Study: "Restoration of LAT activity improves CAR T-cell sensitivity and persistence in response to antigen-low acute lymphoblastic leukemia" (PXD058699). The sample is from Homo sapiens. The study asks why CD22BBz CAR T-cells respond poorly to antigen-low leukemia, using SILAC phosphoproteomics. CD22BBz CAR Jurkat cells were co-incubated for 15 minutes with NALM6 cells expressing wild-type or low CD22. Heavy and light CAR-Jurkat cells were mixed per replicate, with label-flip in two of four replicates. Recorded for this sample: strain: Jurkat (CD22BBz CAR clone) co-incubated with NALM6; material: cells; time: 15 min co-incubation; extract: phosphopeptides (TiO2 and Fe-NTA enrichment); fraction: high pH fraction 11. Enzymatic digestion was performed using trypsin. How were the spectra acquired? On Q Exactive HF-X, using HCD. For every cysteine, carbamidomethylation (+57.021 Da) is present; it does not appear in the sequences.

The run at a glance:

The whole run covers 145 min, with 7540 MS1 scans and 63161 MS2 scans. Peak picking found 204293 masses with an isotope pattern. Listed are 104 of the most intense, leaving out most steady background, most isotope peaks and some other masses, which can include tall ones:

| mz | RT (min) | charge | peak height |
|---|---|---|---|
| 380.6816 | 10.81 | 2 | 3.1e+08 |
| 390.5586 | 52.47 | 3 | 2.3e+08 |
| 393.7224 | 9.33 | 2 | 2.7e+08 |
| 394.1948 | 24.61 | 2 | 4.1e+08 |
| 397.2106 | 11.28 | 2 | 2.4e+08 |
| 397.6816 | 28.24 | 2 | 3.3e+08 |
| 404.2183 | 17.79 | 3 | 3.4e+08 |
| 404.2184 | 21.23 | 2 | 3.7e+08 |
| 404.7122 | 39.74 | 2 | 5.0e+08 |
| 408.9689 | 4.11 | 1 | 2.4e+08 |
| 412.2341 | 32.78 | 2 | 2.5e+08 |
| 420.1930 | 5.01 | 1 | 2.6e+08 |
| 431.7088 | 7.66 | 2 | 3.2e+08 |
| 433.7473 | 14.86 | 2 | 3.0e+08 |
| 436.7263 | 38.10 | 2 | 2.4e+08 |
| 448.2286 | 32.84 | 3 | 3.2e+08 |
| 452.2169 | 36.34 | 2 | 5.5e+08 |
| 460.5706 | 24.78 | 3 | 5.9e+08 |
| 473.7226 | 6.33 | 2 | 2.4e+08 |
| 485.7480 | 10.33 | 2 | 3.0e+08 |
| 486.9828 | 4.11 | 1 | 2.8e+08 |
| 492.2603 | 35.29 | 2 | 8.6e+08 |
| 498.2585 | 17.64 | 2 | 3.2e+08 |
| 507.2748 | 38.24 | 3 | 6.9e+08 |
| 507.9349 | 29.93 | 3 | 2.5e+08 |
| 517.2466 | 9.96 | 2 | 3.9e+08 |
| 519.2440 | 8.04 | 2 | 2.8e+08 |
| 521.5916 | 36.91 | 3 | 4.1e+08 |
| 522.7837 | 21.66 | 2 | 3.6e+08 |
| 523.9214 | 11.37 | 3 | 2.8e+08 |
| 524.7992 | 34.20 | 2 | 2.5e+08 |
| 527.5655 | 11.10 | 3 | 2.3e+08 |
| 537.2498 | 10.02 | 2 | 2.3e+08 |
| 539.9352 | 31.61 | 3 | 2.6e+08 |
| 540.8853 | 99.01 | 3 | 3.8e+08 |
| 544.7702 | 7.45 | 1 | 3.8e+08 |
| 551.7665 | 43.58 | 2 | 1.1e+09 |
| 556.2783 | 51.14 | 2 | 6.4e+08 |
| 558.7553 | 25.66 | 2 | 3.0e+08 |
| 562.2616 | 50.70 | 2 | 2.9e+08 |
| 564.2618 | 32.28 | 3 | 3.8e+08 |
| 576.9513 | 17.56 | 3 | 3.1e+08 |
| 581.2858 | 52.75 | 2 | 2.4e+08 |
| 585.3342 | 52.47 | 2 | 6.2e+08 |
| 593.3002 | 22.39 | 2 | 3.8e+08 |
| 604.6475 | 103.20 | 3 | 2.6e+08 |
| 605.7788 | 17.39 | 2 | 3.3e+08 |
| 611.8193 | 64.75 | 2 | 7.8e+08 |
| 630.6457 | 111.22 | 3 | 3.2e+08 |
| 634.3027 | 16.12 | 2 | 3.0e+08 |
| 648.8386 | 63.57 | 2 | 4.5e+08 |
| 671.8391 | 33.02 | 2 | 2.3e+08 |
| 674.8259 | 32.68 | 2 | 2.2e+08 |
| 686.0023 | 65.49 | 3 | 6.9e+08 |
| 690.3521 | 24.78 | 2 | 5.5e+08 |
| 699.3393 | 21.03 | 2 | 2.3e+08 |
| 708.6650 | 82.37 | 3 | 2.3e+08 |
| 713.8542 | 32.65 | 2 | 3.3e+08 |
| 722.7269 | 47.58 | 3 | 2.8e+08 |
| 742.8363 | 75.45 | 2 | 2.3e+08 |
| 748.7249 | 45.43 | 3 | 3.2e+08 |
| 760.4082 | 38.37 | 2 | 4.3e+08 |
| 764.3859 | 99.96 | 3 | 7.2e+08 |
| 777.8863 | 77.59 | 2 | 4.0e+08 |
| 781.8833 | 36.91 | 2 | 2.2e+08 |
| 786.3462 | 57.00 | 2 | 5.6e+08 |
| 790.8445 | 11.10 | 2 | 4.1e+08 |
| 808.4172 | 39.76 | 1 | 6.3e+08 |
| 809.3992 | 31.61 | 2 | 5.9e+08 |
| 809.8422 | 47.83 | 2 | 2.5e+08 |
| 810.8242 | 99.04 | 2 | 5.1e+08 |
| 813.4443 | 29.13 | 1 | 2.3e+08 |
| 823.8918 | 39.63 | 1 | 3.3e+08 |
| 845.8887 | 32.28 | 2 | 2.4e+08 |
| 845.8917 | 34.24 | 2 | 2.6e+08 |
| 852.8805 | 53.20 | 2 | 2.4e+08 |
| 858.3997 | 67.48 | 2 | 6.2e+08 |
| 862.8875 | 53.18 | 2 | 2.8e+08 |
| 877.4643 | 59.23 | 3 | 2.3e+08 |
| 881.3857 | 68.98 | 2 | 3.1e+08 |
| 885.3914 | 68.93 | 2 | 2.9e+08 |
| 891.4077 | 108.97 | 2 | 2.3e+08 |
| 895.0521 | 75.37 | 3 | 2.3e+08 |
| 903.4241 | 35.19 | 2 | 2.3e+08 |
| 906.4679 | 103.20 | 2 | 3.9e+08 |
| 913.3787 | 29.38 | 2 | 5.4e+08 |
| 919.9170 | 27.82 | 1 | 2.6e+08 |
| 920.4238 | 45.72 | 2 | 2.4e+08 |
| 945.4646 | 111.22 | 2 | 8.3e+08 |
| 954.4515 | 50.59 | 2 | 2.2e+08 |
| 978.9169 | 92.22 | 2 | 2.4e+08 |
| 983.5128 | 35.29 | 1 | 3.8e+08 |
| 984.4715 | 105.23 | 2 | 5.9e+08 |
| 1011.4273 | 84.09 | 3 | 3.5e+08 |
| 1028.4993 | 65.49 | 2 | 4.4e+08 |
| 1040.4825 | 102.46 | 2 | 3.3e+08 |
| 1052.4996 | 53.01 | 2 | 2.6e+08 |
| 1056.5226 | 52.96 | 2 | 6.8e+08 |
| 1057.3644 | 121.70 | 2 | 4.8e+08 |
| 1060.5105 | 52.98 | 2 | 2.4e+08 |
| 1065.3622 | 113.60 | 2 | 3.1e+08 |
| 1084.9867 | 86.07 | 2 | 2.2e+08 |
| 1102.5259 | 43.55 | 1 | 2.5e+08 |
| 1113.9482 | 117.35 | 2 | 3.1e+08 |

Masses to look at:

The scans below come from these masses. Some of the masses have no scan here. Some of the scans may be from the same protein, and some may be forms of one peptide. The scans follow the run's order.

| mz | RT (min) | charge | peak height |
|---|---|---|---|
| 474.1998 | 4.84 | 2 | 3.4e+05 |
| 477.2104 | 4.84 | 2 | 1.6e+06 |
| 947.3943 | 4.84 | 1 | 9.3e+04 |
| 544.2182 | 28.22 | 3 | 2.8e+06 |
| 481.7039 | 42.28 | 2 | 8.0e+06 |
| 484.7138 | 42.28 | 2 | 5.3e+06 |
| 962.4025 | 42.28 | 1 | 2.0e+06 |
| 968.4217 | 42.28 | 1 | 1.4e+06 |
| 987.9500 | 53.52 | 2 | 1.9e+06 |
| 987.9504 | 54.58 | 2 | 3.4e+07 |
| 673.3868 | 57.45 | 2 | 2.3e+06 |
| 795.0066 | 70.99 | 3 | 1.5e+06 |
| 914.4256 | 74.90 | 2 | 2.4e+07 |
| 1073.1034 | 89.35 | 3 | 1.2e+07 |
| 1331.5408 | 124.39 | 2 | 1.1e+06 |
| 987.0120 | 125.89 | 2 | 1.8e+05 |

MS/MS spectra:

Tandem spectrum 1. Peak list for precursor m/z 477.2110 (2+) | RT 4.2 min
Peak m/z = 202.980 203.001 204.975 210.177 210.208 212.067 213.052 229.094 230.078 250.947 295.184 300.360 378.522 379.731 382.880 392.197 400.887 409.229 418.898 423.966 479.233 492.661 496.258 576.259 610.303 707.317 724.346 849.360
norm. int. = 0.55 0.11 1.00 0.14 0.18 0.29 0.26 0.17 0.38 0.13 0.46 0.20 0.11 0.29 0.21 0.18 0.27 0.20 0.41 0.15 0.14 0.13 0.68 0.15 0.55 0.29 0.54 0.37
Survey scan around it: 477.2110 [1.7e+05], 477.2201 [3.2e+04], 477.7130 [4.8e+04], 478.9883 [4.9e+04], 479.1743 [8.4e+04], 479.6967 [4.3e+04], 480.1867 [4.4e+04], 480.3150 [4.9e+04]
Peak identities: y4 (496.258); y5 (610.303); y6 (724.346); y2 (295.184); b2 (230.078); b2-18 (212.067); y6-17 (707.317); b2-17 (213.052); y3 (409.229); y3-17 (392.197); int. NN (229.094); y4-17 (479.233)
Call: DNNNSNNR[+6.0201]
Posterior probability: 0.99
Other candidates: none close
Protein: Heterogeneous nuclear ribonucleoprotein U-like protein 1 (HNRNPUL1, Q9BUJ2)

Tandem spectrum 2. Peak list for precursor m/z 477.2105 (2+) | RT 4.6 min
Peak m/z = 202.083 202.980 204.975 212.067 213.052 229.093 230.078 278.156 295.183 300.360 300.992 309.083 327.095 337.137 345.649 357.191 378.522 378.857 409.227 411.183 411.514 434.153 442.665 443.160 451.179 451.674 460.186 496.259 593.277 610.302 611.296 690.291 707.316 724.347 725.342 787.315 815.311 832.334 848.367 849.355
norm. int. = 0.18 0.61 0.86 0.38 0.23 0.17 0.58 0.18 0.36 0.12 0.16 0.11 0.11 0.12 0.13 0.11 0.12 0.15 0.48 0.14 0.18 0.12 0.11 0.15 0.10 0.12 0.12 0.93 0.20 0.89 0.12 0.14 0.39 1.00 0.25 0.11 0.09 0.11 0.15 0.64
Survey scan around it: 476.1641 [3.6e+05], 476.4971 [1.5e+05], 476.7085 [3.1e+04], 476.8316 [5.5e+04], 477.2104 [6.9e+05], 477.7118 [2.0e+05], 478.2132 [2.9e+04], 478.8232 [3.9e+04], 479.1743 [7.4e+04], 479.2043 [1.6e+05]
The same precursor as scan 1 and at about the same time. The peaks in common include that scan's b2, y2, y3, y4, y5 and y6.
Peak identities: y6 (724.347); y4 (496.259); y5 (610.302); b2 (230.078); y3 (409.227); y6-17 (707.316); b2-18 (212.067); y2 (295.183); b2-17 (213.052); y5-17 (593.277); y2-17 (278.156); a2 (202.083); int. NN (229.093); y7-17^2 (411.183); b3-17 (327.095)
Call: DNNNSNNR[+6.0201]
Posterior probability: 0.99
Other candidates: none close
Protein: Heterogeneous nuclear ribonucleoprotein U-like protein 1 (HNRNPUL1, Q9BUJ2)

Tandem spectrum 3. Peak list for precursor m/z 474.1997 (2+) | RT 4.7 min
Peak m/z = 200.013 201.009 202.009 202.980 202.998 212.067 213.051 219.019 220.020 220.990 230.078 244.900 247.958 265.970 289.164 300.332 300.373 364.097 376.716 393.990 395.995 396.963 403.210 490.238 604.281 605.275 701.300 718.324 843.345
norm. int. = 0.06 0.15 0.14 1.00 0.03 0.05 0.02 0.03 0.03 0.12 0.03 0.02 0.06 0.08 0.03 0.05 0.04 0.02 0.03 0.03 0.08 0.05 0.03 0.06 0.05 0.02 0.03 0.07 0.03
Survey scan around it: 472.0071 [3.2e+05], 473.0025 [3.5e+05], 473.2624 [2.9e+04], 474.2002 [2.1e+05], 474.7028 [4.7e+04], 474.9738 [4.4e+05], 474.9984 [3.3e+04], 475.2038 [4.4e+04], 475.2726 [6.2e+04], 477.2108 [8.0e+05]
Against scan 2, the neutral mass is about 6.02 Da lighter. Shared peaks include scan 2's b2. Moved by the same mass: that scan's y2 to 289.164, y3 to 403.210, y4 to 490.238, y5 to 604.281, y6 to 718.324.
Peak identities: y6 (718.324); y4 (490.238); y5 (604.281); b2-18 (212.067); y6-17 (701.300); y3 (403.210); b2 (230.078); y2 (289.164); b2-17 (213.051)
Call: DNNNSNNR
Posterior probability: 0.99
Other candidates: none close
Protein: Heterogeneous nuclear ribonucleoprotein U-like protein 1 (HNRNPUL1, Q9BUJ2)

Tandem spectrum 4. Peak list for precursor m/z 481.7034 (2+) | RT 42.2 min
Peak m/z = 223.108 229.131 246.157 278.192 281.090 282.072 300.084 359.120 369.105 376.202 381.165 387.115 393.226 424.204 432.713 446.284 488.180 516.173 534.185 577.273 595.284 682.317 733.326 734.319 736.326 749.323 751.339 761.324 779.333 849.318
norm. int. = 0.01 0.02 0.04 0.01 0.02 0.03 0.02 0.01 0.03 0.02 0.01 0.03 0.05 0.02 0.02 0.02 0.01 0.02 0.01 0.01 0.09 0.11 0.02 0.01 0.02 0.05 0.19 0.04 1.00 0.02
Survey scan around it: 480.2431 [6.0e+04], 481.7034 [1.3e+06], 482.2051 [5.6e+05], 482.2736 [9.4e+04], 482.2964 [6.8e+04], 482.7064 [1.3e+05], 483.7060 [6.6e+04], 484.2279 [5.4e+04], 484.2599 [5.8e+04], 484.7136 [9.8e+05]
Peak identities: y7-98 (751.339); y6 (682.317); y5 (595.284); y3 (393.226); y2 (246.157); y7 (849.318); y2-17 (229.131); p-98^2 (432.713); b2 (281.090); y3-17 (376.202); y5-18 (577.273)
Call: LS[+79.9663]SDSFAR
Posterior probability: 0.99
Other candidates: none close
Protein: Bcl-2-like protein 12 (BCL2L12, Q9HB09)

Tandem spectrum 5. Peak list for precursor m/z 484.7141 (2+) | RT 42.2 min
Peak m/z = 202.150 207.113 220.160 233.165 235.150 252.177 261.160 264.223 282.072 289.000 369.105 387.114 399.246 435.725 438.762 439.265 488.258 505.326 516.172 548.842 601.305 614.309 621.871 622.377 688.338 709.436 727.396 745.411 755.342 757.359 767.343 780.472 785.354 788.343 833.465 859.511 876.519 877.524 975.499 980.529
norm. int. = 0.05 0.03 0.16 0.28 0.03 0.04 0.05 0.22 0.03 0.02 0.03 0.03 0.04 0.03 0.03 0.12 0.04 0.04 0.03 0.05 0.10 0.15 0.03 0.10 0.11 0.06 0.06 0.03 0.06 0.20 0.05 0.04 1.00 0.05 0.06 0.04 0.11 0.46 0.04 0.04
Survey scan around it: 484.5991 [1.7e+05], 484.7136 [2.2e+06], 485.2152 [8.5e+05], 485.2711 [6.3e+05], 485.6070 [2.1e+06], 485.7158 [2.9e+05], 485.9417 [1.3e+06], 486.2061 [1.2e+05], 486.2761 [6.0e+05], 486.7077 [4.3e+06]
Against scan 4, this peptide measures about 6.02 Da heavier. Moved by the same mass: scan 4's y2 to 252.177, y3 to 399.246, y5 to 601.305, y6 to 688.338.
Peak identities: y7-98 (757.359); y6 (688.338); y5 (601.305); y3 (399.246); y2 (252.177); p-98^2 (435.725); y2-17 (235.150)
Call: LS[+79.9663]SDSFAR[+6.0201]
Posterior probability: 0.90
Other candidates: none close
Protein: Bcl-2-like protein 12 (BCL2L12, Q9HB09)

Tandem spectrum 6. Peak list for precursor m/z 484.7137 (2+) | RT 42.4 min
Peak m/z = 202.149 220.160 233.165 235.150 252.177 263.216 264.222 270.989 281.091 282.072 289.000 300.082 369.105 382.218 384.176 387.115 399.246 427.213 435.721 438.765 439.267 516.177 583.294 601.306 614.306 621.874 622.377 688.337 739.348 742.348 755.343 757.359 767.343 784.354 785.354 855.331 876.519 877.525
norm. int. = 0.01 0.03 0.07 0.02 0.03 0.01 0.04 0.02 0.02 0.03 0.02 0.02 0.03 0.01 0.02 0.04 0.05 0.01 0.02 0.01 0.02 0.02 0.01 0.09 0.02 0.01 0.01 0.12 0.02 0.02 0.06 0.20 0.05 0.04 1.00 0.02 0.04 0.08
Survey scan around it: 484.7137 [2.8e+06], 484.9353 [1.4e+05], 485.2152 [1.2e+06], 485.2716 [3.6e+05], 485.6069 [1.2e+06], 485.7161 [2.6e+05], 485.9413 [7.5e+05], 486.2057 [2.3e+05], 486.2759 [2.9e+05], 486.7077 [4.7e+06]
The same precursor as scan 5 and at about the same time. Shared peaks include that scan's y2, y3, y5 and y6.
Peak identities: y7-98 (757.359); y6 (688.337); y5 (601.306); y3 (399.246); y2 (252.177); y2-17 (235.150); p-98^2 (435.721); y7 (855.331); b2 (281.091); y3-17 (382.218); y5-18 (583.294)
Call: LS[+79.9663]SDSFAR[+6.0201]
Posterior probability: 0.99
Other candidates: none close
Protein: Bcl-2-like protein 12 (BCL2L12, Q9HB09)

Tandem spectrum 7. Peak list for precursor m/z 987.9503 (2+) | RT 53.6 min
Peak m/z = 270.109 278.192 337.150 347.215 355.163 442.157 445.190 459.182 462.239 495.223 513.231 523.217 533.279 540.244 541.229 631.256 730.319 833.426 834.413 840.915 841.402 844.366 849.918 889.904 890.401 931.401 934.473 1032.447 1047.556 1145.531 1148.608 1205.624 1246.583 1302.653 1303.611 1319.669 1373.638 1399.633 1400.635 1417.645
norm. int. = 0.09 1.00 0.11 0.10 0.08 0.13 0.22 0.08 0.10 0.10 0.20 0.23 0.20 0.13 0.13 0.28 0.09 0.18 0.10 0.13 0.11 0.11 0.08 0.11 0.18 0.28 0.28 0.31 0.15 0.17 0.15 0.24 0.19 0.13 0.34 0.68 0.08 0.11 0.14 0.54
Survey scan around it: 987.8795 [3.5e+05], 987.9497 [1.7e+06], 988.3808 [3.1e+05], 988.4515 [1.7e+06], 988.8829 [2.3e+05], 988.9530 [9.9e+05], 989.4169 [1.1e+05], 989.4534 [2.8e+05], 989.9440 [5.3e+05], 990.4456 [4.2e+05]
Peak identities: y2 (278.192); y13-98 (1319.669); y13 (1417.645); y12 (1303.611); y9 (1032.447); y5 (631.256); y9-98 (934.473); y8 (931.401); y12-98 (1205.624); y3 (445.190); y5-98 (533.279); y11 (1246.583); y8-98 (833.426); y10 (1145.531); y10-98 (1047.556); y11-98 (1148.608); y13-18 iso1 (1400.635); b6-17 (541.229); b6-18 (540.244); b5-17 (442.157); y13-18 (1399.633); y7 (844.366); y3-98 (347.215); y4-98 (462.239); b3-18 (270.109); y6 (730.319); b5 (459.182)
Call: GTENGVNGTLTSNVADS[+79.9663]PR[+6.0201]
Posterior probability: 0.99
Other candidates: none close
Protein: Translocating chain-associated membrane protein 1 (TRAM1, Q15629)

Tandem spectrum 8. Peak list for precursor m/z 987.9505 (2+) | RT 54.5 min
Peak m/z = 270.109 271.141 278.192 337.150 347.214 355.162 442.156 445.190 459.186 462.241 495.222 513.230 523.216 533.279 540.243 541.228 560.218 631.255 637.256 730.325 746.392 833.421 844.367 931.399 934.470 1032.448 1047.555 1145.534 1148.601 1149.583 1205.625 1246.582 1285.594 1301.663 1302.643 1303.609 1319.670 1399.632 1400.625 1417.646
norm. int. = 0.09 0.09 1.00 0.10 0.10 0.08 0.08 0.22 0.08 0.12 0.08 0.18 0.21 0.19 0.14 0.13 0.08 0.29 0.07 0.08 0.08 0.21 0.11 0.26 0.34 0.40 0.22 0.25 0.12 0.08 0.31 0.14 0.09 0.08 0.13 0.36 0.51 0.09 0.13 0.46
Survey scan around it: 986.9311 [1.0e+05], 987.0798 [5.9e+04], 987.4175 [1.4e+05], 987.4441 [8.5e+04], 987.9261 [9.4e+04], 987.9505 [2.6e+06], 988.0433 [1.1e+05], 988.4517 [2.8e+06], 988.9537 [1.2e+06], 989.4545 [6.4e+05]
The same precursor as scan 7. Shared peaks include scan 7's y6, y7, y8, y9, y10, y11, y12 and y13.
Peak identities: y2 (278.192); y13-98 (1319.670); y13 (1417.646); y9 (1032.448); y12 (1303.609); y9-98 (934.470); y12-98 (1205.625); y5 (631.255); y8 (931.399); y10 (1145.534); y10-98 (1047.555); y3 (445.190); y8-98 (833.421); y5-98 (533.279); y11 (1246.582); b6-18 (540.243); b6-17 (541.228); y13-17 (1400.625); y11-98 (1148.601); y4-98 (462.241); y7 (844.367); y3-98 (347.214); int. NGV (271.141); y13-18 (1399.632); b3-18 (270.109); y12-18 (1285.594); b5-17 (442.156); y4 (560.218); y7-98 (746.392); b5 (459.186); y6 (730.325)
Call: GTENGVNGTLTSNVADS[+79.9663]PR[+6.0201]
Posterior probability: 0.99
Other candidates: none close
Protein: Translocating chain-associated membrane protein 1 (TRAM1, Q15629)

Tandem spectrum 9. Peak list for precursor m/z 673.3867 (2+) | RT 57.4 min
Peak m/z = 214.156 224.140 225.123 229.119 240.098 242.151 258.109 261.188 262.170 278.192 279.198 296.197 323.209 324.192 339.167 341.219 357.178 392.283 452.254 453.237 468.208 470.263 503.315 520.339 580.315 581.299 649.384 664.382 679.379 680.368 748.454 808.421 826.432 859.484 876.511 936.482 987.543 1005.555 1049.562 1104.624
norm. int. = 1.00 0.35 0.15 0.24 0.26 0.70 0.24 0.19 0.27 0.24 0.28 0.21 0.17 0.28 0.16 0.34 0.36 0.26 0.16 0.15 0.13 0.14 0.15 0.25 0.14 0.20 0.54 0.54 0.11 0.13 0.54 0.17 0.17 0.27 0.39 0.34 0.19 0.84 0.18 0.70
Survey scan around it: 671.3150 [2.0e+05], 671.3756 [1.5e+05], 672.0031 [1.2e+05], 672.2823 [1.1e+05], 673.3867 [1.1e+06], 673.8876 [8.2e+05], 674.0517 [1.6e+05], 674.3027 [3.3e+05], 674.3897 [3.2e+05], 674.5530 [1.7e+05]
Peak identities: a2 (214.156); y8 (1005.555); y9 (1104.624); b2 (242.151); y5 (649.384); p-18^2 (664.382); y6 (748.454); y7 (876.511); int. VEQ (357.178); b2-18 (224.140); b8-18 (936.482); b3 (341.219); b3-17 (324.192); y2 (279.198); y7-17 (859.484); y2-17 (262.170); int. EQ-18 (240.098); y3 (392.283); y4 (520.339); int. EQ (258.109); int. VE (229.119); b5-17 (581.299); y2-18 (261.188); y8-18 (987.543); b9-18 (1049.562); b7-18 (808.421); b7 (826.432); b3-18 (323.209); b4-18 (452.254); int. VEQ-18 (339.167); y4-17 (503.315); b2-17 (225.123); b4-17 (453.237); b5-18 (580.315); b4 (470.263); b6-17 (680.368); b6-18 (679.379)
Call: QLVEQVEQIQK[+4.0251]
Posterior probability: 0.99
Other candidates: none close
Protein: Transmembrane emp24 domain-containing protein 9 (TMED9, Q9BVK6)

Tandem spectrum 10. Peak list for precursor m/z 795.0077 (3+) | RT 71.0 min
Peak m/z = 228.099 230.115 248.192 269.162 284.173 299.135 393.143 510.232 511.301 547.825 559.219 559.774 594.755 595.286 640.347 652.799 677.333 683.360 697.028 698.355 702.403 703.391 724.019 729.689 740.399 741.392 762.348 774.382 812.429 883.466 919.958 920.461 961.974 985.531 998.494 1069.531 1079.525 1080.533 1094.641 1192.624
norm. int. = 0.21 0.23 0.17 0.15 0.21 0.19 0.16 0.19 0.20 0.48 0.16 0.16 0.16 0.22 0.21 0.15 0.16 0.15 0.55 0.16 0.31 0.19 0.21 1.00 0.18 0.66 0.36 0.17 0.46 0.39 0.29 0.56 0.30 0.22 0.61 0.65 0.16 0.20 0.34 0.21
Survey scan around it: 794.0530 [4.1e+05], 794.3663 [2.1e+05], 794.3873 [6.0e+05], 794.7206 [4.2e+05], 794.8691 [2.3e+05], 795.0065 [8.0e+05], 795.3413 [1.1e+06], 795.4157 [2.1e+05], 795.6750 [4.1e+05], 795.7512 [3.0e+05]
Peak identities: y6 (741.392); y10 (1069.531); y9 (998.494); y7 (812.429); y8 (883.466); p-98^3 (762.348); y2 (284.173); b3-98 (228.099); y5 (640.347); y4 (511.301); b4-98 (299.135); b10-98^2 (559.219); y13-98^2 (683.360)
Call: SAS[+79.9663]AKS[+79.9663]IDS[+79.9663]KVADAATEVQHK
Posterior probability: 0.60
Other candidates: S[+79.9663]ASAKS[+79.9663]IDS[+79.9663]KVADAATEVQHK, probability 0.35
The site of the modification is ambiguous.
Protein: Centrosomal protein of 170 kDa (CEP170, Q5SW79)

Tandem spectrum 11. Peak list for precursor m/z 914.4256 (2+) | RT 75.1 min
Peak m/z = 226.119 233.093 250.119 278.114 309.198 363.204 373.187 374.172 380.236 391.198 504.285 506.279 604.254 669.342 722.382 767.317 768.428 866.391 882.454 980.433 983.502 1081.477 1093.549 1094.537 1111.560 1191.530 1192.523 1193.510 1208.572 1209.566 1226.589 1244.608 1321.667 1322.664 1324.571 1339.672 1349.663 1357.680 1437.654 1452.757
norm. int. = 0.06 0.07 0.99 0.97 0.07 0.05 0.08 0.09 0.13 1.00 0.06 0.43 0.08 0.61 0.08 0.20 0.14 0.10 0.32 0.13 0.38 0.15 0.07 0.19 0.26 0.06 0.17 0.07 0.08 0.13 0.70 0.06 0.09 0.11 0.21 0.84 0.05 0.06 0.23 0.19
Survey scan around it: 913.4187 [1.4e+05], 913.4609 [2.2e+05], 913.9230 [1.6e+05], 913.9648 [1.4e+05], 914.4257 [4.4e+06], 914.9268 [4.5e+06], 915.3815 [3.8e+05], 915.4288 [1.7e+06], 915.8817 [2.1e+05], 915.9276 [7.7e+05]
Peak identities: b3 (391.198); a2 (250.119); b2 (278.114); y12-98 (1339.672); y11-98 (1226.589); y6-98 (669.342); y5-98 (506.279); y9-98 (983.502); y8-98 (882.454); y10-98 (1111.560); y12 (1437.654); y11 (1324.571); y6 (767.317); y13-98 (1452.757); y10-17 (1192.523); y9 (1081.477); y8 (980.433); y3 (380.236); y7 (866.391); b3-17 (374.172); b3-18 (373.187); y5 (604.254); y2 (309.198); y10-18 (1191.530); b4 (504.285); a3 (363.204)
Call: NYILDQTNVYGS[+79.9663]AQR[+6.0201]
Posterior probability: 0.99
Other candidates: none close
Protein: Heterogeneous nuclear ribonucleoprotein U-like protein 1 (HNRNPUL1, Q9BUJ2)

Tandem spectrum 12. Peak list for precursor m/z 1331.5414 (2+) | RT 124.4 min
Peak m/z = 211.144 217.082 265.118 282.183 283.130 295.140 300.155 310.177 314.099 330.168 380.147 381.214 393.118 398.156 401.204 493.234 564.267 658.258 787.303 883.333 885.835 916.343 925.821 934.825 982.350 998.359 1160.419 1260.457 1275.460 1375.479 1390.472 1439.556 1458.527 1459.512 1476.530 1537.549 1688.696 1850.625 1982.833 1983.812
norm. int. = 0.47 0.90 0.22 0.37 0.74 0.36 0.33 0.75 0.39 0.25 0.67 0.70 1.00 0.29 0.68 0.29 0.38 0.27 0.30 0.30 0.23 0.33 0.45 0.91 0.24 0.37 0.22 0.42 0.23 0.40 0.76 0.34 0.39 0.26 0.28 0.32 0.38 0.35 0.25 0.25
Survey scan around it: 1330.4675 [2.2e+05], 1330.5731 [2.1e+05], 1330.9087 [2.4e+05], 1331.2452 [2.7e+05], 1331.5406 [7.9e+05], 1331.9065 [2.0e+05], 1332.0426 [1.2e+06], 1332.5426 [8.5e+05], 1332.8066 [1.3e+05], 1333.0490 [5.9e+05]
Peak identities: b3 (393.118); int. DT (217.082); b12 (1390.472); y2 (283.130); int. AIDT (401.204); y3-18 (380.147); y5-18 (564.267); b3-98 (295.140); b16-18 (1850.625); b13-98 (1439.556); b8 (916.343); int. AID (300.155); b13 (1537.549); b7 (787.303); y3 (398.156); y4-18 (493.234); b6 (658.258); b18-98 (1982.833); int. DTL (330.168); b11 (1275.460); b10 (1160.419); y2-18 (265.118)
Call: S[+79.9663]PQPPAEEDEDDFDDTLVAIDTY
Posterior probability: 0.98
Other candidates: none close
Protein: Heterogeneous nuclear ribonucleoprotein U-like protein 1 (HNRNPUL1, Q9BUJ2)

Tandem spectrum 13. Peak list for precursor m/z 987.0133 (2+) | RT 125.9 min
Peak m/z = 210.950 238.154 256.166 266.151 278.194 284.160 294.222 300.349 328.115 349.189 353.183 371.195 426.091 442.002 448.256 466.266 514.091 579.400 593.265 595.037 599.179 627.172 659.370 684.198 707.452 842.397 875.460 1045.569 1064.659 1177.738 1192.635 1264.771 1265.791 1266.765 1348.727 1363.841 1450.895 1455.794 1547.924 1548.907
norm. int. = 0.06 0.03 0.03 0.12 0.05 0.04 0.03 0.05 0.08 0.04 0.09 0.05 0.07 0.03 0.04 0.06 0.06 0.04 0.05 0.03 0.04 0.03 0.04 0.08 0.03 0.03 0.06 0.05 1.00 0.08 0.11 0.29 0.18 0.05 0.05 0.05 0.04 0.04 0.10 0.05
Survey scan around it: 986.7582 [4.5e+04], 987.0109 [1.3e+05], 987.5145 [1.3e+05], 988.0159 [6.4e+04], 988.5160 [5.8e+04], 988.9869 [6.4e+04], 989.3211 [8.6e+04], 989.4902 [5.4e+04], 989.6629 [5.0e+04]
Peak identities: y9 (1064.659); y11 (1264.771); int. PSV-18 (266.151); y14 (1547.924); b3-98 (328.115); y10 (1177.738); b3 (426.091); int. PSVS (371.195); y12 (1363.841); int. PSV (284.160); y6 (707.452); y2 (294.222)
Call: S[+79.9663]EEPSVSIPFLQTALLR[+6.0201]
Posterior probability: 0.99
Other candidates: none close
Protein: Centrosomal protein of 170 kDa (CEP170, Q5SW79)

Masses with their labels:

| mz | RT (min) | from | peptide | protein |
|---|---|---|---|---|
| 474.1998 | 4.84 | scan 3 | DNNNSNNR | HNRNPUL1 |
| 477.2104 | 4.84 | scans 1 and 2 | DNNNSNNR[+6.0201] | HNRNPUL1 |
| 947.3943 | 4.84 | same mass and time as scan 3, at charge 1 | DNNNSNNR | HNRNPUL1 |
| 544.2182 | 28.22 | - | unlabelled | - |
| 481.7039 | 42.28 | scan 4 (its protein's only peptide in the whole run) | LS[+79.9663]SDSFAR | BCL2L12 (rests on one peptide) |
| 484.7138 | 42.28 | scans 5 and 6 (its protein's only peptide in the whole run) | LS[+79.9663]SDSFAR[+6.0201] | BCL2L12 (rests on one peptide) |
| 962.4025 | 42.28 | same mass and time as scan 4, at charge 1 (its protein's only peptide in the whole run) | LS[+79.9663]SDSFAR | BCL2L12 (rests on one peptide) |
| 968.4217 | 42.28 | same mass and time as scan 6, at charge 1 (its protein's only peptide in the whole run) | LS[+79.9663]SDSFAR[+6.0201] | BCL2L12 (rests on one peptide) |
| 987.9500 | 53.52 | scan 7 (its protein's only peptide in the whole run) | GTENGVNGTLTSNVADS[+79.9663]PR[+6.0201] | TRAM1 (rests on one peptide) |
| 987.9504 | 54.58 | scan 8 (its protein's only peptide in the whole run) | GTENGVNGTLTSNVADS[+79.9663]PR[+6.0201] | TRAM1 (rests on one peptide) |
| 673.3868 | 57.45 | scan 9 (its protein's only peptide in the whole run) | QLVEQVEQIQK[+4.0251] | TMED9 (rests on one peptide) |
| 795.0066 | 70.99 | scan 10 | SAS[+79.9663]AKS[+79.9663]IDS[+79.9663]KVADAATEVQHK (site uncertain) | CEP170 |
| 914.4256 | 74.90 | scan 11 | NYILDQTNVYGS[+79.9663]AQR[+6.0201] | HNRNPUL1 |
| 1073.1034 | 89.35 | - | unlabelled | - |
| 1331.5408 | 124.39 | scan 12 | S[+79.9663]PQPPAEEDEDDFDDTLVAIDTY | HNRNPUL1 |
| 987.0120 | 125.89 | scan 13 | S[+79.9663]EEPSVSIPFLQTALLR[+6.0201] | CEP170 |

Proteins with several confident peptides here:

- Scans 1, 2, 3, 11 and 12: 3 peptides of Heterogeneous nuclear ribonucleoprotein U-like protein 1 (HNRNPUL1, Q9BUJ2). These scans cover residues 194-216, 501-515 and 678-685 of its 856 residues.
- Scans 10 and 13: 2 peptides of Centrosomal protein of 170 kDa (CEP170, Q5SW79). These scans cover residues 133-153 and 446-462 of its 1584 residues.